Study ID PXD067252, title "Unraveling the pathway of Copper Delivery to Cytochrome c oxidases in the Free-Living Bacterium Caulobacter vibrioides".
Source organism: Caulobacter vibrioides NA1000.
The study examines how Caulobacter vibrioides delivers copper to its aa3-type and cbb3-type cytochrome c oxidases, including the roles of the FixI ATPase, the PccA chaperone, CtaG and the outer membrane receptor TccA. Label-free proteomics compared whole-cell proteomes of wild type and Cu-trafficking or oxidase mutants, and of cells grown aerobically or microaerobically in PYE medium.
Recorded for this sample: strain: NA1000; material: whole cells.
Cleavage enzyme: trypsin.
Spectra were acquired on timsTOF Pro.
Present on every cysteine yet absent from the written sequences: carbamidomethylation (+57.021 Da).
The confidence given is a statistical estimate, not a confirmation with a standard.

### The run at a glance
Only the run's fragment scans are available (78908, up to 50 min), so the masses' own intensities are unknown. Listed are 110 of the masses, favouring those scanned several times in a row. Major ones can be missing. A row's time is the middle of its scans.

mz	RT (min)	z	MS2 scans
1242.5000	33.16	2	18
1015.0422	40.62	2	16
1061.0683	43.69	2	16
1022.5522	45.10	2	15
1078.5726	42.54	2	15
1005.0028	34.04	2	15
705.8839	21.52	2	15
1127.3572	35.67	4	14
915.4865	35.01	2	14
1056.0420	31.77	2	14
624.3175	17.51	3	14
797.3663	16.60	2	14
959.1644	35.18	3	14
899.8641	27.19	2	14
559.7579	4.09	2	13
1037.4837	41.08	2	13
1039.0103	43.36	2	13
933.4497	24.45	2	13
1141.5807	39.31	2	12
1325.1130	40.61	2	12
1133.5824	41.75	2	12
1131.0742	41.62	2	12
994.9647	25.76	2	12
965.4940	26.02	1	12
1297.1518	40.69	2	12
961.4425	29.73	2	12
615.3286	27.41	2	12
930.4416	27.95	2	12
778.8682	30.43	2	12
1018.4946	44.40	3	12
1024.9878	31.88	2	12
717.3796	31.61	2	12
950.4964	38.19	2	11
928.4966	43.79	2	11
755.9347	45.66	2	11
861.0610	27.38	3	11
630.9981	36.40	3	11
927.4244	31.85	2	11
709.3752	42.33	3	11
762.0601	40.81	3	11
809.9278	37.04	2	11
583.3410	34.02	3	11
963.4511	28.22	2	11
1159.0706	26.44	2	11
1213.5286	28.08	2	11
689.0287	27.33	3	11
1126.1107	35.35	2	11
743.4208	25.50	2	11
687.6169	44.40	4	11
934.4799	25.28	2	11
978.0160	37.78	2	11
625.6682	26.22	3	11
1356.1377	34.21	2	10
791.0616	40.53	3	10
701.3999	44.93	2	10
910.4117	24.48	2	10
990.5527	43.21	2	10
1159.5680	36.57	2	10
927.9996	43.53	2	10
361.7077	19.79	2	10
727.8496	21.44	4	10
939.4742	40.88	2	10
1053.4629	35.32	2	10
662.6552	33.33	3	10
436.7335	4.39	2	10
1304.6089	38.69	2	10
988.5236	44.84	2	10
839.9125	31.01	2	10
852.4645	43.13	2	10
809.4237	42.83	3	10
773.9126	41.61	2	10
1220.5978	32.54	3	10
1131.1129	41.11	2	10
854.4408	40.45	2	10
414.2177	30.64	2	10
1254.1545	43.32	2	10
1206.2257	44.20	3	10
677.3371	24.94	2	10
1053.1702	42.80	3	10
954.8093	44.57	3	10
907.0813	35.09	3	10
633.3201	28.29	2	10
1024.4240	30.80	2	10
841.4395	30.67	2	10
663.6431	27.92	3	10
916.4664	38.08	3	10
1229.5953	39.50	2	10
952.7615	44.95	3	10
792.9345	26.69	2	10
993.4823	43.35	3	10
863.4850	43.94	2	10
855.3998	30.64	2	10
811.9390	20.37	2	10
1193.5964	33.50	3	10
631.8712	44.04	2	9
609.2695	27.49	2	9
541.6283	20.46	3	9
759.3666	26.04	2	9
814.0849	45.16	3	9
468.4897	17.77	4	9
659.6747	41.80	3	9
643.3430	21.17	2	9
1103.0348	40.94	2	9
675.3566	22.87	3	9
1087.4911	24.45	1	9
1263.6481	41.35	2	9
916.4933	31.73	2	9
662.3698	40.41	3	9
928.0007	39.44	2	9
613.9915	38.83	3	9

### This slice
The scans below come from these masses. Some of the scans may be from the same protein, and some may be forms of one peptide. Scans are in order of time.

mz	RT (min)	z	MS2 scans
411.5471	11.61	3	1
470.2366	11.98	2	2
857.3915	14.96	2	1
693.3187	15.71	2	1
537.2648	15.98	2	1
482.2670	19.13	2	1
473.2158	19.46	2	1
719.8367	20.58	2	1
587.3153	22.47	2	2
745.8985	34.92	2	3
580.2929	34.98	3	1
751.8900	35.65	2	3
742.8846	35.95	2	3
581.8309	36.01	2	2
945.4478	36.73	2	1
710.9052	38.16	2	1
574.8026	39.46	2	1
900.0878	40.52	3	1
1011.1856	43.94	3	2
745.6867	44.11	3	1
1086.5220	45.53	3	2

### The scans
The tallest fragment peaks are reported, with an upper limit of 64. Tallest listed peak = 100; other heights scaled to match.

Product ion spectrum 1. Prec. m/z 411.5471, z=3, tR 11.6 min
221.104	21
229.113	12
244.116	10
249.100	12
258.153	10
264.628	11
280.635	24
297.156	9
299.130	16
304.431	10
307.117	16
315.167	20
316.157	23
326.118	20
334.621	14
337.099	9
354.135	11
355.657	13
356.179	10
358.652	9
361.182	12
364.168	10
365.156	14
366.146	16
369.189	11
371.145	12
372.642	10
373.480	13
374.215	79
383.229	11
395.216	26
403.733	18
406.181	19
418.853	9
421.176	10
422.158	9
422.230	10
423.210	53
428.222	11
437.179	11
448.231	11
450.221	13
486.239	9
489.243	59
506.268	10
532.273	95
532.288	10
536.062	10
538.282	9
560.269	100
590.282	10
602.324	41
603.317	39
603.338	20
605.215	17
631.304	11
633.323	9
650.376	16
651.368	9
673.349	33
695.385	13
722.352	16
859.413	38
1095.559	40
Best match: HREHALDQAR
Confidence: 99%
Source protein: Histidine protein kinase DivJ (divJ, Q03228)
Assignments: b_4++ (280.635), b_5++ (316.157), y_3+ (374.215), a_3+ (395.216), b_3-NH3+ (406.181), b_3+ (423.210), y_4+ (489.243), a_4+ (532.273), b_4+ (560.269), y_5+ (602.324), b_5+ (631.304), b_7+ (859.413), y_9+ (1095.559)

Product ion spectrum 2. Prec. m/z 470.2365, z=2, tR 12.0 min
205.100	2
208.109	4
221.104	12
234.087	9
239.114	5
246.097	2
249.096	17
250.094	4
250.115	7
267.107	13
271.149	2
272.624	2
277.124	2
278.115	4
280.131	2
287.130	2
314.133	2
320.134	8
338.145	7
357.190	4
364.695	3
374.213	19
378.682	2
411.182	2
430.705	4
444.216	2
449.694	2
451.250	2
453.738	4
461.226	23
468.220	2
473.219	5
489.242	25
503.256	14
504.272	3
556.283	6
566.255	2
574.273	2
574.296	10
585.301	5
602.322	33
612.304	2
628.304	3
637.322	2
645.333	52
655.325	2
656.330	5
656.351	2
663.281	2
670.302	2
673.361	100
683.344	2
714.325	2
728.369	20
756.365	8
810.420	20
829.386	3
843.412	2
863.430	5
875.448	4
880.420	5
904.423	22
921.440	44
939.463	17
Against scan 1, this peptide measures about 293.16 Da lighter. Shared peaks include scan 1's y_3+, y_4+ and y_5+. Moved by the same mass: scan 1's b_4+ to 267.107 (b_2+ here), b_5+ to 338.145 (b_3+ here), b_7+ to 566.255 (b_5+ here).
Best match: EHALDQAR
Confidence: 99%
Source protein: Histidine protein kinase DivJ (divJ, Q03228)
Assignments: a_2+ (239.114), b_2-H2O+ (249.096), b_2+ (267.107), b_3-H2O+ (320.134), b_3+ (338.145), y_3-NH3+ (357.190), y_3+ (374.213), precursor-H2O++ (461.226), y_4+ (489.242), b_5+ (566.255), y_5-NH3+ (585.301), y_5+ (602.322), y_6-NH3+ (656.330), y_6+ (673.361), y_7+ (810.420), precursor+ (939.463)

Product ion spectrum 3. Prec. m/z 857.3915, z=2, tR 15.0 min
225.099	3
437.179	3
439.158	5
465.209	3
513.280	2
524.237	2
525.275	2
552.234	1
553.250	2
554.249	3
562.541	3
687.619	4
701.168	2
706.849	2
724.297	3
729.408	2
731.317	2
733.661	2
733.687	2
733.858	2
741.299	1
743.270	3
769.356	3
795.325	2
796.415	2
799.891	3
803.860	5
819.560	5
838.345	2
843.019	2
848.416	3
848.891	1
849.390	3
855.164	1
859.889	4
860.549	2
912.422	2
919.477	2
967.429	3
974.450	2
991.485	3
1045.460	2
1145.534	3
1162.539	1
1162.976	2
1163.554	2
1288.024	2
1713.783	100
Best match: DADHIGDAATASNKDGR
Confidence: 90%
Source protein: Methyl-accepting chemotaxis protein (CCNA_02364, A0A0H3CBW6)
Assignments: b_4+ (439.158), b_5+ (552.234), b_12-H2O++ (554.249), y_14++ (706.849), b_7+ (724.297), b_8+ (795.325), y_16++ (799.891), y_8+ (848.416), precursor-NH3++ (848.891), y_9+ (919.477), b_10+ (967.429), y_12-NH3+ (1145.534), y_12+ (1162.539), precursor+ (1713.783)

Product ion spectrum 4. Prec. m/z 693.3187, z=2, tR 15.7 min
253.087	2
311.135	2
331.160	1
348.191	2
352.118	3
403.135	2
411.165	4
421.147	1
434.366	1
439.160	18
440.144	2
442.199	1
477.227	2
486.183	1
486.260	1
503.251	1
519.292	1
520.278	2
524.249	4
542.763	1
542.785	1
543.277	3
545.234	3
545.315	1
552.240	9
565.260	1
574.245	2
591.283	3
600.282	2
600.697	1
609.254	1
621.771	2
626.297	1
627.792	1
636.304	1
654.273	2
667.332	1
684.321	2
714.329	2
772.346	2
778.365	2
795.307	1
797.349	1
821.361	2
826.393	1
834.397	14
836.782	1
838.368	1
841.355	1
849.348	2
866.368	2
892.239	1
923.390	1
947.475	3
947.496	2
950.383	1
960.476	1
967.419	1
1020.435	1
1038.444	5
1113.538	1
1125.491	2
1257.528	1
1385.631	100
Compared with scan 3, the neutral mass is about 328.15 Da lighter. Recurring here: that scan's b_4+, b_5+ and b_10+. Shifted by that mass, divided by the ion's charge: that scan's y_8+ to 520.278 (y_5+ here), y_12+ to 834.397 (y_9+ here), y_14++ to 542.763 (y_11++ here).
Best match: DADHIGDAATASNK
Confidence: 99%
Source protein: Methyl-accepting chemotaxis protein (CCNA_02364, A0A0H3CBW6)
Assignments: y_3-NH3+ (331.160), y_3+ (348.191), a_4+ (411.165), b_4-H2O+ (421.147), b_4+ (439.160), y_5-NH3+ (503.251), y_5+ (520.278), a_5+ (524.249), y_11++ (542.763), b_5+ (552.240), y_12-H2O++ (591.283), y_12++ (600.282), b_6+ (609.254), precursor-H2O++ (684.321), y_9+ (834.397), a_9+ (838.368), b_9+ (866.368), y_10+ (947.475), b_10+ (967.419), b_11-H2O+ (1020.435), b_11+ (1038.444), b_12+ (1125.491), precursor+ (1385.631)

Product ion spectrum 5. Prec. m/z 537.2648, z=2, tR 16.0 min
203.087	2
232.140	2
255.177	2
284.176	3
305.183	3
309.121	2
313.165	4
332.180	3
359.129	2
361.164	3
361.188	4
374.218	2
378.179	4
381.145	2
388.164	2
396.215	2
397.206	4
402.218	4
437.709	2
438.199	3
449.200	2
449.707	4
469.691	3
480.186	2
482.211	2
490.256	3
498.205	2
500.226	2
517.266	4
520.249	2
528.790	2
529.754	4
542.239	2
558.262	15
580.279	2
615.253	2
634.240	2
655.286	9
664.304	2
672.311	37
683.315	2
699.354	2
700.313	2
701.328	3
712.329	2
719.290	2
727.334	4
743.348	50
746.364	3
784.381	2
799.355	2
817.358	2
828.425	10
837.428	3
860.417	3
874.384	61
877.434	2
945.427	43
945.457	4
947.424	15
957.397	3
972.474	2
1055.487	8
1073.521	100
Best match: KAMANYYGR
Confidence: 99%
Source protein: Aminotransferase (CCNA_01446, A0A0H3C7C8)
Assignments: int(AM) (203.087), y_2+ (232.140), b_3-H2O+ (313.165), y_3-NH3+ (378.179), int(AMAN) (388.164), b_4+ (402.218), y_4+ (558.262), y_5-NH3+ (655.286), y_5+ (672.311), y_6+ (743.348), y_7+ (874.384), y_8+ (945.427), precursor+ (1073.521)

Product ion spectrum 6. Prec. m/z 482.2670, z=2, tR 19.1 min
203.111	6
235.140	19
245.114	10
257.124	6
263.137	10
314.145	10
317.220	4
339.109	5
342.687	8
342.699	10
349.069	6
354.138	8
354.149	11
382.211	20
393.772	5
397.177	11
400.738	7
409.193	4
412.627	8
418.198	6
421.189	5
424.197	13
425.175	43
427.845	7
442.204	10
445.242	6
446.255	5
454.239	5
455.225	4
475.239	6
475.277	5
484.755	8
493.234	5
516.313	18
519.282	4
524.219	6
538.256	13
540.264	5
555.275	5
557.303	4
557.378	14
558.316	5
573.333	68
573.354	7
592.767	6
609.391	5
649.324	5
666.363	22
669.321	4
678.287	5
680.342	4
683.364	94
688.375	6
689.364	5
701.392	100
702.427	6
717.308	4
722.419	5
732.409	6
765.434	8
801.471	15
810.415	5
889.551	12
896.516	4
Best match: YVQGANALK
Confidence: 98%
Source protein: Methyl-accepting chemotaxis protein (CCNA_02364, A0A0H3CBW6)
Assignments: int(QGA) (257.124), b_2+ (263.137), int(GANA) (314.145), y_7-NH3++ (342.687), y_8++ (400.738), y_5+ (516.313), y_6+ (573.333), y_7+ (701.392)

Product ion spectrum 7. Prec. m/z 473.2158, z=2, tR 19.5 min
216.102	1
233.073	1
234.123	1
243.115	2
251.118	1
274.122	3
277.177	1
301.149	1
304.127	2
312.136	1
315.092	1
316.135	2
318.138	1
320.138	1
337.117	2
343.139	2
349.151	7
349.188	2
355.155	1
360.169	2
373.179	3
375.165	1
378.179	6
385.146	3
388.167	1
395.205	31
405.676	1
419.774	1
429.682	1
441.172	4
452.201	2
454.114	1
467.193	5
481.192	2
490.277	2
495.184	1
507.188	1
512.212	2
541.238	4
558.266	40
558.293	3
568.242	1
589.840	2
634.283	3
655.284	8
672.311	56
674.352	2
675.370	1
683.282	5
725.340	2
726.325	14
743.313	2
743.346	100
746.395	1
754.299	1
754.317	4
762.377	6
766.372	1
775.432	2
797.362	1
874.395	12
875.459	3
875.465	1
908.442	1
Compared with scan 5, this peptide measures about 128.10 Da lighter. Shared peaks include that scan's y_4+, y_5+, y_6+ and y_7+. Shifted by that mass: scan 5's b_4+ to 274.122 (b_3+ here).
Best match: AMANYYGR
Confidence: 99%
Source protein: Aminotransferase (CCNA_01446, A0A0H3C7C8)
Assignments: b_3+ (274.122), int(ANY) (349.151), a_4+ (360.169), y_3-NH3+ (378.179), b_4+ (388.167), y_3+ (395.205), int(ANYY) (512.212), y_4-NH3+ (541.238), y_4+ (558.266), y_5-NH3+ (655.284), y_5+ (672.311), y_6-NH3+ (726.325), y_6+ (743.346), b_7-NH3+ (754.299), y_7+ (874.395)

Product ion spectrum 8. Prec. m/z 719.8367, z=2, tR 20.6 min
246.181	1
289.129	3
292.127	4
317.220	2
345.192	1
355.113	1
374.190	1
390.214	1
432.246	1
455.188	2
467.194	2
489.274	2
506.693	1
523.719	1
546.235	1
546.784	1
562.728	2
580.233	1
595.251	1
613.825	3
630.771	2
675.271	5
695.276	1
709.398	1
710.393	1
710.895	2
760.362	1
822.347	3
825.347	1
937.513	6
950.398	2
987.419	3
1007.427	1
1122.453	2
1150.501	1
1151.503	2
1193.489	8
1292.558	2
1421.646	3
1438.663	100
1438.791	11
Best match: MREEEFQGDAVK
Confidence: 99%
Source protein: Methyl-accepting chemotaxis protein (CCNA_02364, A0A0H3CBW6)
Assignments: y_2+ (246.181), y_3+ (317.220), y_7-NH3++ (374.190), y_4+ (432.246), b_7-NH3++ (467.194), y_5+ (489.274), b_4+ (546.235), b_5+ (675.271), b_6+ (822.347), b_7+ (950.398), b_8+ (1007.427), b_9+ (1122.453), b_10+ (1193.489), b_11+ (1292.558), precursor+ (1438.663)

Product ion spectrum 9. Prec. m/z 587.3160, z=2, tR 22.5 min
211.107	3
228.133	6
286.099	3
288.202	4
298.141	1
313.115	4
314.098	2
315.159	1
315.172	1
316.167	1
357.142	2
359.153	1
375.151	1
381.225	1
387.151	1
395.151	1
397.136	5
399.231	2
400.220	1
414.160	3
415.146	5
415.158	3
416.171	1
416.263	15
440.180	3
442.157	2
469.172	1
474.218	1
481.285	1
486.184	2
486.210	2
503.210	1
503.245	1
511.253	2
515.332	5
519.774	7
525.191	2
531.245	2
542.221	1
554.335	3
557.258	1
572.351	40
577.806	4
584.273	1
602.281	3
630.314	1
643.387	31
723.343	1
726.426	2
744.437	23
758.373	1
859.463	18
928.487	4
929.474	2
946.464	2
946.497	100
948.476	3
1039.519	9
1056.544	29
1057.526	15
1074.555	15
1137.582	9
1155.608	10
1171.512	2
Best match: VQSDTAGVQLR
Confidence: 99%
Source protein: Histidine protein kinase DivJ (divJ, Q03228)
Assignments: b_2-NH3+ (211.107), b_2+ (228.133), y_2+ (288.202), b_3-NH3+ (298.141), b_3+ (315.172), int(SDTA) (375.151), y_3-NH3+ (399.231), y_3+ (416.263), a_5+ (503.245), y_4+ (515.332), b_5+ (531.245), y_5+ (572.351), b_6-H2O+ (584.273), b_6+ (602.281), y_6+ (643.387), y_7-H2O+ (726.426), y_7+ (744.437), b_8+ (758.373), y_8+ (859.463), y_9-H2O+ (928.487), y_9-NH3+ (929.474), y_9+ (946.497), y_10-H2O+ (1056.544), y_10-NH3+ (1057.526), y_10+ (1074.555)

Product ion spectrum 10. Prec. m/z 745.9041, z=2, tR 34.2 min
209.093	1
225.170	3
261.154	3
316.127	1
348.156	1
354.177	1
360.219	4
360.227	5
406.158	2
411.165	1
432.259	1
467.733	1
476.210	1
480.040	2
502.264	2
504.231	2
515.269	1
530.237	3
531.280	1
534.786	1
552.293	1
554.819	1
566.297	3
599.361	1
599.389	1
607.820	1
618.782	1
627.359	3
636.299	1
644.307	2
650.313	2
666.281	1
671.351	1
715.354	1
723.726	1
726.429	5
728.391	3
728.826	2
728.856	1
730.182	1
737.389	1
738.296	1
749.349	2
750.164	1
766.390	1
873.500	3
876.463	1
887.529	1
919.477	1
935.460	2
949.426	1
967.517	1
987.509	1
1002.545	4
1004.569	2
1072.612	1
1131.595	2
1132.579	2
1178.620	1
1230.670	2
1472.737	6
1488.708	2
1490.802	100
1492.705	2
Best match: RLPPYVFEEVNK
Confidence: 90%
Source protein: Aminotransferase (CCNA_01446, A0A0H3C7C8)
Assignments: y_2+ (261.154), y_3+ (360.227), b_9++ (566.297), b_5+ (627.359), b_6+ (726.429), precursor-NH3++ (737.389), b_7+ (873.500), b_8+ (1002.545), b_9+ (1131.595), b_10+ (1230.670), precursor+ (1490.802)

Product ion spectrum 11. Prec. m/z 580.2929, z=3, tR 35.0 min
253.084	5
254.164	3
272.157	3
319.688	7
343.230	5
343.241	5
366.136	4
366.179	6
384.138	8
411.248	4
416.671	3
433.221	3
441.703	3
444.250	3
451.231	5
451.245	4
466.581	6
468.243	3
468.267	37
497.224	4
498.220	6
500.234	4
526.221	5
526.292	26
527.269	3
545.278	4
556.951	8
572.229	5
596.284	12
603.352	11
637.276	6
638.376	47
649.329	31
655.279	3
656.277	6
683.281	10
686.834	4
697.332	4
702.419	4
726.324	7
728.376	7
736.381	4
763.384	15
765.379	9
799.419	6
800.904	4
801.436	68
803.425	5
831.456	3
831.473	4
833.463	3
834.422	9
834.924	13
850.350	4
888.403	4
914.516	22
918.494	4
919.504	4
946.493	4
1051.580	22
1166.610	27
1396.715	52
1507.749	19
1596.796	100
Best match: AAAEVMDHLYGLGHVR
Confidence: 99%
Source protein: LacI-family transcriptional regulator (CCNA_01699, A0A0H3CA26)
Assignments: y_6++ (319.688), int(DHL) (366.179), y_3+ (411.248), y_4-NH3+ (451.245), y_4+ (468.267), y_9++ (526.292), y_6+ (638.376), y_11++ (649.329), y_13++ (763.384), y_7+ (801.436), y_15++ (834.422), y_15++ iso1 (834.924), y_8+ (914.516), y_9+ (1051.580), y_10+ (1166.610), y_12+ (1396.715), y_13-H2O+ (1507.749), y_14+ (1596.796)

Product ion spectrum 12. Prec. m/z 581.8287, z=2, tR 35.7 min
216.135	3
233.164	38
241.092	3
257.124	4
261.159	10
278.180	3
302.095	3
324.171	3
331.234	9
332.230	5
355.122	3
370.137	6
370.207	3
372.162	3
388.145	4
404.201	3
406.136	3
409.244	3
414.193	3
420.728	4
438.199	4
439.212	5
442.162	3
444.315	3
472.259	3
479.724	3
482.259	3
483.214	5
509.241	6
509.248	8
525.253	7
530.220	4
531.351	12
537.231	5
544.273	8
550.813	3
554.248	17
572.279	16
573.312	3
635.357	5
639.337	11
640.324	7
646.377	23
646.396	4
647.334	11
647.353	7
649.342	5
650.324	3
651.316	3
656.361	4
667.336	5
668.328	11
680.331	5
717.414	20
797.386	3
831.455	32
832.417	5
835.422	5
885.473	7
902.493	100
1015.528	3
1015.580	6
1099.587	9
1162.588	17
Best match: FIANADSILAK
Confidence: 99%
Source protein: Aminotransferase (CCNA_01446, A0A0H3C7C8)
Assignments: a_2+ (233.164), int(ANA) (257.124), b_2+ (261.159), y_3+ (331.234), int(IANA) (370.207), int(NADS) (388.145), y_4+ (444.315), y_5+ (531.351), precursor-NH3++ (573.312), y_6+ (646.377), y_7+ (717.414), y_8+ (831.455), b_8+ (832.417), y_9-NH3+ (885.473), y_9+ (902.493), y_10+ (1015.580)

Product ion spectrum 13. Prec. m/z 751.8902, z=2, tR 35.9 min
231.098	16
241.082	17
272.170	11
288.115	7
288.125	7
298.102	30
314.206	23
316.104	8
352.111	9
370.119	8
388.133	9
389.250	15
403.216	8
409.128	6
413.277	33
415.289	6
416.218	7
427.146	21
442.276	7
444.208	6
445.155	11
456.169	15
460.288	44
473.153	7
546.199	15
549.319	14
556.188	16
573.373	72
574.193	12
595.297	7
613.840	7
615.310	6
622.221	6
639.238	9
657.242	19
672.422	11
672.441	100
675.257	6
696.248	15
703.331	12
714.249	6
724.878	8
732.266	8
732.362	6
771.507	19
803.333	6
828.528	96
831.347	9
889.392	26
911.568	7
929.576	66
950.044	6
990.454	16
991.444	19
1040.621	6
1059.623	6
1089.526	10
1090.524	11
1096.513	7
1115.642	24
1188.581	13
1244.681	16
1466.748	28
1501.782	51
Best match: EEEGETGVVLATIR
Confidence: 99%
Source protein: Uncharacterized protein (CCNA_03559, A0A0H3CDE6)
Assignments: a_2+ (231.098), b_2-H2O+ (241.082), b_3-H2O+ (370.119), b_3+ (388.133), y_3+ (389.250), b_4-H2O+ (427.146), y_4-H2O+ (442.276), b_4+ (445.155), y_4+ (460.288), a_5+ (546.199), y_11-H2O++ (549.319), b_5-H2O+ (556.188), y_5+ (573.373), b_5+ (574.193), y_12-H2O++ (613.840), b_6-H2O+ (657.242), y_6+ (672.441), b_7-H2O+ (714.249), b_7+ (732.266), y_7+ (771.507), y_8+ (828.528), b_8+ (831.347), y_9-H2O+ (911.568), y_9+ (929.576), y_10-H2O+ (1040.621), b_11-H2O+ (1096.513), y_11+ (1115.642), y_12+ (1244.681)
Looks chimeric with: SLIVVTADYHMPR (2+), giving y_2+ (272.170), b_3+ (314.206), b_4+ (413.277), y_5+ (703.331), y_7+ (889.392), y_10+ (1188.581)

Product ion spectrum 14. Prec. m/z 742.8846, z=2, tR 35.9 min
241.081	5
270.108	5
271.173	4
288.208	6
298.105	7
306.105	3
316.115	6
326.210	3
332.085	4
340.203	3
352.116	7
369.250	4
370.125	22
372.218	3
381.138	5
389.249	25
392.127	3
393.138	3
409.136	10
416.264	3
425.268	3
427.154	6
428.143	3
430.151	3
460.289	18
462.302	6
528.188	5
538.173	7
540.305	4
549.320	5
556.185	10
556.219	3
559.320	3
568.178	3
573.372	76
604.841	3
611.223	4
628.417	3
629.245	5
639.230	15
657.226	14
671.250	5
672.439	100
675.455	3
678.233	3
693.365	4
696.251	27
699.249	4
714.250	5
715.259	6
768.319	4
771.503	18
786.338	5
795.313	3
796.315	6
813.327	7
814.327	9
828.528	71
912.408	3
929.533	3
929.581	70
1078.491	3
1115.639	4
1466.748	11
Against scan 13, the neutral mass is about 18.01 Da lighter. Shared peaks include that scan's y_3+, y_4+, y_5+, y_6+, y_7+, y_8+, y_9+ and y_11+. Moved by the same mass: scan 13's b_3+ to 370.125, b_4+ to 427.154, b_5+ to 556.185, b_7+ to 714.250, b_8+ to 813.327.
Best match: [-18.0106]-EEEGETGVVLATIR
Confidence: 70%
Alternative assignments: something else, probability 30%
Source protein: Uncharacterized protein (CCNA_03559, A0A0H3CDE6), if the peptide is right
Assignments: b_2+ (241.081), y_2-NH3+ (271.173), y_2+ (288.208), int(EEG-H2O) (298.105), int(EEG) (316.115), b_3-H2O+ (352.116), int(GVVL) (369.250), b_3+ (370.125), y_3-NH3+ (372.218), y_3+ (389.249), b_4-H2O+ (409.136), b_4+ (427.154), y_4+ (460.289), b_5-H2O+ (538.173), y_11-H2O++ (549.320), b_5+ (556.185), y_5+ (573.372), a_6+ (629.245), b_6-H2O+ (639.230), b_6+ (657.226), y_6+ (672.439), b_7-H2O+ (696.251), b_7+ (714.250), y_7+ (771.503), b_8-H2O+ (795.313), b_8+ (813.327), y_8+ (828.528), b_9+ (912.408), y_9+ (929.581), b_11-H2O+ (1078.491), y_11+ (1115.639)

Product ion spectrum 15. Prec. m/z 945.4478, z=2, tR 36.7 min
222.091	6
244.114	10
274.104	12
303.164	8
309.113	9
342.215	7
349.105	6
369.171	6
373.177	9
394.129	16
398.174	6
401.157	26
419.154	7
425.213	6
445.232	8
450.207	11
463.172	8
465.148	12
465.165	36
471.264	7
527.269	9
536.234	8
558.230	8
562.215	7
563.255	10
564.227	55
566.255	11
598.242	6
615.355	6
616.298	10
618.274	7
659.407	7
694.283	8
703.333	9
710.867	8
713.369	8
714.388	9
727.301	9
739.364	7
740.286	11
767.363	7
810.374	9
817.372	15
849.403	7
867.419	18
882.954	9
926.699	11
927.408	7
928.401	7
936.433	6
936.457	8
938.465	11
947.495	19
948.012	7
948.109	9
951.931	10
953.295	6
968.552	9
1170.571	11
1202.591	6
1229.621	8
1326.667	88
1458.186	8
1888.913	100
Best match: YDDAVPGVDGGDEIGAIAR
Confidence: 90%
Source protein: Methyl-accepting chemotaxis protein (CCNA_02364, A0A0H3CBW6)
Assignments: y_3-NH3+ (342.215), b_3+ (394.129), b_4+ (465.165), a_5+ (536.234), b_5+ (564.227), y_15++ (713.369), b_8+ (817.372), precursor-H2O++ (936.433), y_13+ (1229.621), y_14+ (1326.667)

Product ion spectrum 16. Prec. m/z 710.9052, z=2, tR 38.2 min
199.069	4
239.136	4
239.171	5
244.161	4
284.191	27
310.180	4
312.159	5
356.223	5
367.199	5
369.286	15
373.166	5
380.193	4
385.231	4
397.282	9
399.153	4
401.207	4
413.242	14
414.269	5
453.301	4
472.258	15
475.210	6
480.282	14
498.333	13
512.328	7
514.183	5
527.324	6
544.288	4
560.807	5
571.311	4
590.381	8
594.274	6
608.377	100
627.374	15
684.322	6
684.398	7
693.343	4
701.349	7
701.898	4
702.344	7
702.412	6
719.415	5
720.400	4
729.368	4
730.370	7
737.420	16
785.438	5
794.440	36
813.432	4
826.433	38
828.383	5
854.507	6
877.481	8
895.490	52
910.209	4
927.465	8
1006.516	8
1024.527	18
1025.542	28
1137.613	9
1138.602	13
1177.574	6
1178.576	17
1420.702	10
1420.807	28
Best match: IGLLETGEPPGPLK
Confidence: 99%
Source protein: Type 1 glutamine amidotransferase (GATase1) domain protein (CCNA_00414, A0A0H3C3K7)
Assignments: a_4+ (369.286), b_4+ (397.282), int(LETG) (401.207), int(GLLE) (413.242), y_4+ (414.269), y_6+ (608.377), b_6+ (627.374), b_7+ (684.398), precursor-H2O++ (701.898), y_7-H2O+ (719.415), y_7-NH3+ (720.400), y_7+ (737.420), a_8+ (785.438), y_8+ (794.440), b_8+ (813.432), y_9-H2O+ (877.481), y_9+ (895.490), y_10-H2O+ (1006.516), y_10+ (1024.527), y_11+ (1137.613), precursor+ (1420.807)
Looks chimeric with: LESYTPAWPMPK (2+), giving y_4+ (472.258), b_5+ (594.274), y_7+ (826.433), y_10+ (1177.574)

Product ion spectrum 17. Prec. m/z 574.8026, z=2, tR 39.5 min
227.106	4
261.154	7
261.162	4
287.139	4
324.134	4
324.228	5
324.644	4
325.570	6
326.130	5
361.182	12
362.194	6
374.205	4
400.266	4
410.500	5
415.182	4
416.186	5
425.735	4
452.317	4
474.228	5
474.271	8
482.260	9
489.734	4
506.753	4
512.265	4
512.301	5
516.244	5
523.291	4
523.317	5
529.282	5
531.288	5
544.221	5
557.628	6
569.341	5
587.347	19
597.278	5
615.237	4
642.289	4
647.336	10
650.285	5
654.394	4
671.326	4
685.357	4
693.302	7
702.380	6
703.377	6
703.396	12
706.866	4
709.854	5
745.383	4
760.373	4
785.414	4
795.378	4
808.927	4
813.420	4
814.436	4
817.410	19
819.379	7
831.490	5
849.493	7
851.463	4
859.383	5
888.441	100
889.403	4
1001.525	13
Best match: none found

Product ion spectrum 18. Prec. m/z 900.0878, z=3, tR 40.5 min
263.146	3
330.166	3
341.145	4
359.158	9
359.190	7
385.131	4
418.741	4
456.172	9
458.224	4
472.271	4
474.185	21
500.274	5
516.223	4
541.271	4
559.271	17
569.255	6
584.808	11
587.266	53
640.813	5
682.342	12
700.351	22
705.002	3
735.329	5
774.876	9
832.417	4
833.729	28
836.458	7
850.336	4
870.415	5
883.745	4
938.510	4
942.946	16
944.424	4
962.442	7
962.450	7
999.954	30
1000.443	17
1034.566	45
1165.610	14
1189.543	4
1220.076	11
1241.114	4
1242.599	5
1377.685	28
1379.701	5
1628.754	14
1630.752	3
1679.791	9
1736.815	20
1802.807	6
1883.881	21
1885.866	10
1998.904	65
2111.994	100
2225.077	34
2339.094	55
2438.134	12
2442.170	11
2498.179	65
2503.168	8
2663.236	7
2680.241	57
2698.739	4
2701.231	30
Best match: AEGTDIIDFGMGNPDMPTPQHIVDK
Confidence: 99%
Source protein: Aminotransferase (CCNA_01446, A0A0H3C7C8)
Assignments: int(TDI) (330.166), b_4-H2O+ (341.145), b_4+ (359.158), y_7++ (418.741), b_5-H2O+ (456.172), b_5+ (474.185), a_6+ (559.271), b_6-H2O+ (569.255), b_6+ (587.266), y_11++ (640.813), b_7-H2O+ (682.342), b_7+ (700.351), y_14++ (774.876), y_7+ (836.458), b_9-H2O+ (944.424), b_9+ (962.450), y_18++ (999.954), y_9+ (1034.566), y_10+ (1165.610), y_12+ (1377.685), y_15+ (1679.791), y_16+ (1736.815), y_17+ (1883.881), y_18+ (1998.904), y_19+ (2111.994), y_20+ (2225.077), y_23+ (2498.179)

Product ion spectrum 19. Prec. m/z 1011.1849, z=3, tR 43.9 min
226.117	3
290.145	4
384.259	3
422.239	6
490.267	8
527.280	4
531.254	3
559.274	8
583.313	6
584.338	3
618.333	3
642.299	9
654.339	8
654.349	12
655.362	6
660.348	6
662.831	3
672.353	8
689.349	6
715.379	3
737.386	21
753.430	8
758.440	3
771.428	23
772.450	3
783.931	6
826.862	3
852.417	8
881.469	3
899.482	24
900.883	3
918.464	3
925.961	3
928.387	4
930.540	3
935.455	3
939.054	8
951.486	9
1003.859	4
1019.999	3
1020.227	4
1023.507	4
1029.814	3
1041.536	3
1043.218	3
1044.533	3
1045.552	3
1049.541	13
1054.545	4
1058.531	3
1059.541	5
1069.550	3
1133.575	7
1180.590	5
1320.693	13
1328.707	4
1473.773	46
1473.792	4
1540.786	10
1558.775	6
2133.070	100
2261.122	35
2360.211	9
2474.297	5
Best match: TDVAATLVQPGQFTEPGPGLTVYAQSIDR
Confidence: 99%
Source protein: YjgP/YjgQ family membrane permease (CCNA_01762, A0A0H3C867)
Assignments: int(QP) (226.117), y_2+ (290.145), int(PGPGL) (422.239), y_4+ (490.267), int(PGQFT) (531.254), b_6+ (559.274), y_10++ (583.313), y_5+ (618.333), b_7-H2O+ (654.349), y_12++ (660.348), b_7+ (672.353), y_6+ (689.349), y_14++ (737.386), b_8+ (771.428), y_7+ (852.417), b_9-H2O+ (881.469), b_9+ (899.482), y_17++ (925.961), y_8+ (951.486), y_20-NH3++ (1058.531), y_22++ (1180.590), b_13+ (1328.707), y_14+ (1473.773), b_15-H2O+ (1540.786), b_15+ (1558.775), y_20+ (2133.070), y_21+ (2261.122), y_22+ (2360.211)

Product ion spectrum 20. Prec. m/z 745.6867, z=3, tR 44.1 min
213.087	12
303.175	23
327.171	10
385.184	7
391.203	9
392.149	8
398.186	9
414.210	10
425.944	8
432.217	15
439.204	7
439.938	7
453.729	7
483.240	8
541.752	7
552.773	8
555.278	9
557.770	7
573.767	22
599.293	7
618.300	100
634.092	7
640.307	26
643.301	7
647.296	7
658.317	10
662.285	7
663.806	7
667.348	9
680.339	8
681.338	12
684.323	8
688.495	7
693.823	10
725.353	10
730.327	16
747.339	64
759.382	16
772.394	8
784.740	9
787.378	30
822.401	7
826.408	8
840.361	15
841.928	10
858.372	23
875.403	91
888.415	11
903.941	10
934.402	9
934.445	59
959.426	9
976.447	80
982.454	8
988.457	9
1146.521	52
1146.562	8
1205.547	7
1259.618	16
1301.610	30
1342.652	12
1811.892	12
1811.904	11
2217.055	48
Best match: YPHELFFPDLTQEWEQR
Confidence: 99%
Source protein: YjgP/YjgQ family membrane permease (CCNA_01762, A0A0H3C867)
Assignments: int(PD) (213.087), y_2+ (303.175), b_6-H2O++ (385.184), b_3+ (398.186), y_3-H2O+ (414.210), y_3+ (432.217), int(PDLTQ) (555.278), b_9++ (573.767), y_4+ (618.300), b_5+ (640.307), int(PDLTQE) (684.323), y_5-NH3+ (730.327), y_5+ (747.339), a_6+ (759.382), b_6+ (787.378), y_6-NH3+ (858.372), y_6+ (875.403), b_7+ (934.445), y_7-NH3+ (959.426), y_7+ (976.447), b_9+ (1146.521), b_10+ (1259.618), y_10+ (1301.610), b_11-H2O+ (1342.652)

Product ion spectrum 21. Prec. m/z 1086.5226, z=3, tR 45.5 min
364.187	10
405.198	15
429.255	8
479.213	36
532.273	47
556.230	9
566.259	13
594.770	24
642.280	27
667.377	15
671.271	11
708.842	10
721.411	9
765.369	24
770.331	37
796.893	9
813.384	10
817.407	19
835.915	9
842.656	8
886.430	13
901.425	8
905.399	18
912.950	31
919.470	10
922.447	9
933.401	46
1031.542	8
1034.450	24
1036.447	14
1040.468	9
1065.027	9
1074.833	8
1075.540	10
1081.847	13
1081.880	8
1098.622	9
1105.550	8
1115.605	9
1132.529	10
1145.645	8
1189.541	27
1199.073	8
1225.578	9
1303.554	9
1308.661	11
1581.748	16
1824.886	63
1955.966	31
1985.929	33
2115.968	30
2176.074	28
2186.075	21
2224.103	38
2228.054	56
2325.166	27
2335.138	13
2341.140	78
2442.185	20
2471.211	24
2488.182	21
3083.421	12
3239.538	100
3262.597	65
Best match: SYLDYGAYTPVQVAAATALNGPQDCVDEIR
Confidence: 90%
Source protein: Aminotransferase (CCNA_01446, A0A0H3C7C8)
Assignments: b_3+ (364.187), b_4+ (479.213), y_4+ (532.273), y_9++ (566.259), y_10++ (594.770), b_5+ (642.280), b_7+ (770.331), a_8+ (905.399), b_8+ (933.401), b_9+ (1034.450), y_25++ (1308.661), b_15-H2O+ (1581.748), b_18-H2O+ (1824.886), b_19+ (1955.966), b_22+ (2224.103), y_22+ (2325.166), b_23-NH3+ (2335.138), y_23-NH3+ (2471.211), y_23+ (2488.182), b_29+ (3083.421)
Looks chimeric with: LREGVEM[+15.9949]IMPGDNAELDVELITPIAMEEK (3+), giving y_3+ (405.198), y_7+ (817.407), y_9+ (1031.542), b_18+ (1985.929), b_20+ (2228.054), b_21+ (2341.140), b_22+ (2442.185)

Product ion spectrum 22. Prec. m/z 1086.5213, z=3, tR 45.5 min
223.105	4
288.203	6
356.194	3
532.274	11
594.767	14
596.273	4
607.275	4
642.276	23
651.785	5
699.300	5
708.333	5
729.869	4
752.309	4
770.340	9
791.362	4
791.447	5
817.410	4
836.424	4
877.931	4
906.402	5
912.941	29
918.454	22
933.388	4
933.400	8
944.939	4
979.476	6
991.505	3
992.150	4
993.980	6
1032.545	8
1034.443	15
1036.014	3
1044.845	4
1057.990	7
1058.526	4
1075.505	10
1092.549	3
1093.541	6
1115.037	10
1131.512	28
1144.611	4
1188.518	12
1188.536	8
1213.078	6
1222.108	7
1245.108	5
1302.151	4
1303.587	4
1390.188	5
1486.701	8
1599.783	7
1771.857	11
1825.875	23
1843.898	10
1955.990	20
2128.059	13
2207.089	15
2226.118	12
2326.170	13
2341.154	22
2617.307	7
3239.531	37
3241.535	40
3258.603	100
The same precursor as scan 21 and at about the same time. Shared peaks include that scan's b_5+, b_7+, b_8+, b_9+, b_19+, y_4+ and y_10++.
Best match: SYLDYGAYTPVQVAAATALNGPQDCVDEIR
Confidence: 99%
Source protein: Aminotransferase (CCNA_01446, A0A0H3C7C8)
Assignments: a_2+ (223.105), y_2+ (288.203), int(ALNG) (356.194), y_4+ (532.274), y_10++ (594.767), b_5+ (642.276), y_11++ (651.785), b_6+ (699.300), y_12++ (708.333), b_7+ (770.340), y_6+ (791.362), y_7+ (906.402), b_8+ (933.400), b_9+ (1034.443), b_10+ (1131.512), y_10+ (1188.536), y_26++ (1390.188), y_13+ (1486.701), b_15+ (1599.783), b_17+ (1771.857), b_18-NH3+ (1825.875), b_19+ (1955.990), b_22-NH3+ (2207.089)

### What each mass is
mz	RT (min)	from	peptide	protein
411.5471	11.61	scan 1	HREHALDQAR	divJ
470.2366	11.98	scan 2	EHALDQAR	divJ
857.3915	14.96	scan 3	DADHIGDAATASNKDGR	Methyl-accepting chemotaxis protein (A0A0H3CBW6)
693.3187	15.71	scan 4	DADHIGDAATASNK	Methyl-accepting chemotaxis protein (A0A0H3CBW6)
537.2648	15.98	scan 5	KAMANYYGR	Aminotransferase (A0A0H3C7C8)
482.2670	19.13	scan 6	YVQGANALK	Methyl-accepting chemotaxis protein (A0A0H3CBW6)
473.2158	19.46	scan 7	AMANYYGR	Aminotransferase (A0A0H3C7C8)
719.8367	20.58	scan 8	MREEEFQGDAVK	Methyl-accepting chemotaxis protein (A0A0H3CBW6)
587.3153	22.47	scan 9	VQSDTAGVQLR	divJ
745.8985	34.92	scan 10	RLPPYVFEEVNK	Aminotransferase (A0A0H3C7C8)
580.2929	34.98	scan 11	AAAEVMDHLYGLGHVR	LacI-family transcriptional regulator (A0A0H3CA26)
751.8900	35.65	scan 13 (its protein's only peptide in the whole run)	EEEGETGVVLATIR	Uncharacterized protein (A0A0H3CDE6) (rests on one peptide)
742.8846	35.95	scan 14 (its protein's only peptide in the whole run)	[-18.0106]-EEEGETGVVLATIR (uncertain)	Uncharacterized protein (A0A0H3CDE6), if the peptide is right (rests on one peptide)
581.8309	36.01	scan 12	FIANADSILAK	Aminotransferase (A0A0H3C7C8)
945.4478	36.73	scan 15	YDDAVPGVDGGDEIGAIAR	Methyl-accepting chemotaxis protein (A0A0H3CBW6)
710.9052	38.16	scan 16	IGLLETGEPPGPLK	Type 1 glutamine amidotransferase (GATase1) domain protein (A0A0H3C3K7)
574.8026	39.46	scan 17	unknown	-
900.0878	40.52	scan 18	AEGTDIIDFGMGNPDMPTPQHIVDK	Aminotransferase (A0A0H3C7C8)
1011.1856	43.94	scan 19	TDVAATLVQPGQFTEPGPGLTVYAQSIDR	YjgP/YjgQ family membrane permease (A0A0H3C867)
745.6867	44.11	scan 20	YPHELFFPDLTQEWEQR	YjgP/YjgQ family membrane permease (A0A0H3C867)
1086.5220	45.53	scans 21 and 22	SYLDYGAYTPVQVAAATALNGPQDCVDEIR	Aminotransferase (A0A0H3C7C8)

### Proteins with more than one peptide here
- Scans 1, 2 and 9: 3 peptides of Histidine protein kinase DivJ (divJ, Q03228). These scans cover residues 310-319 and 420-430 of its 597 residues.
- Scans 3, 4, 6, 8 and 15: 5 peptides of Methyl-accepting chemotaxis protein (CCNA_02364, A0A0H3CBW6). These scans cover residues 121-137, 364-382, 449-460 and 760-768 of its 781 residues.
- Scans 5, 7, 10, 12, 18, 21 and 22: 6 peptides of Aminotransferase (CCNA_01446, A0A0H3C7C8). These scans cover residues 10-21, 28-52, 76-84, 266-295 and 388-398 of its 406 residues.
- Scans 19 and 20: 2 peptides of YjgP/YjgQ family membrane permease (CCNA_01762, A0A0H3C867). These scans cover residues 138-166 and 249-265 of its 379 residues.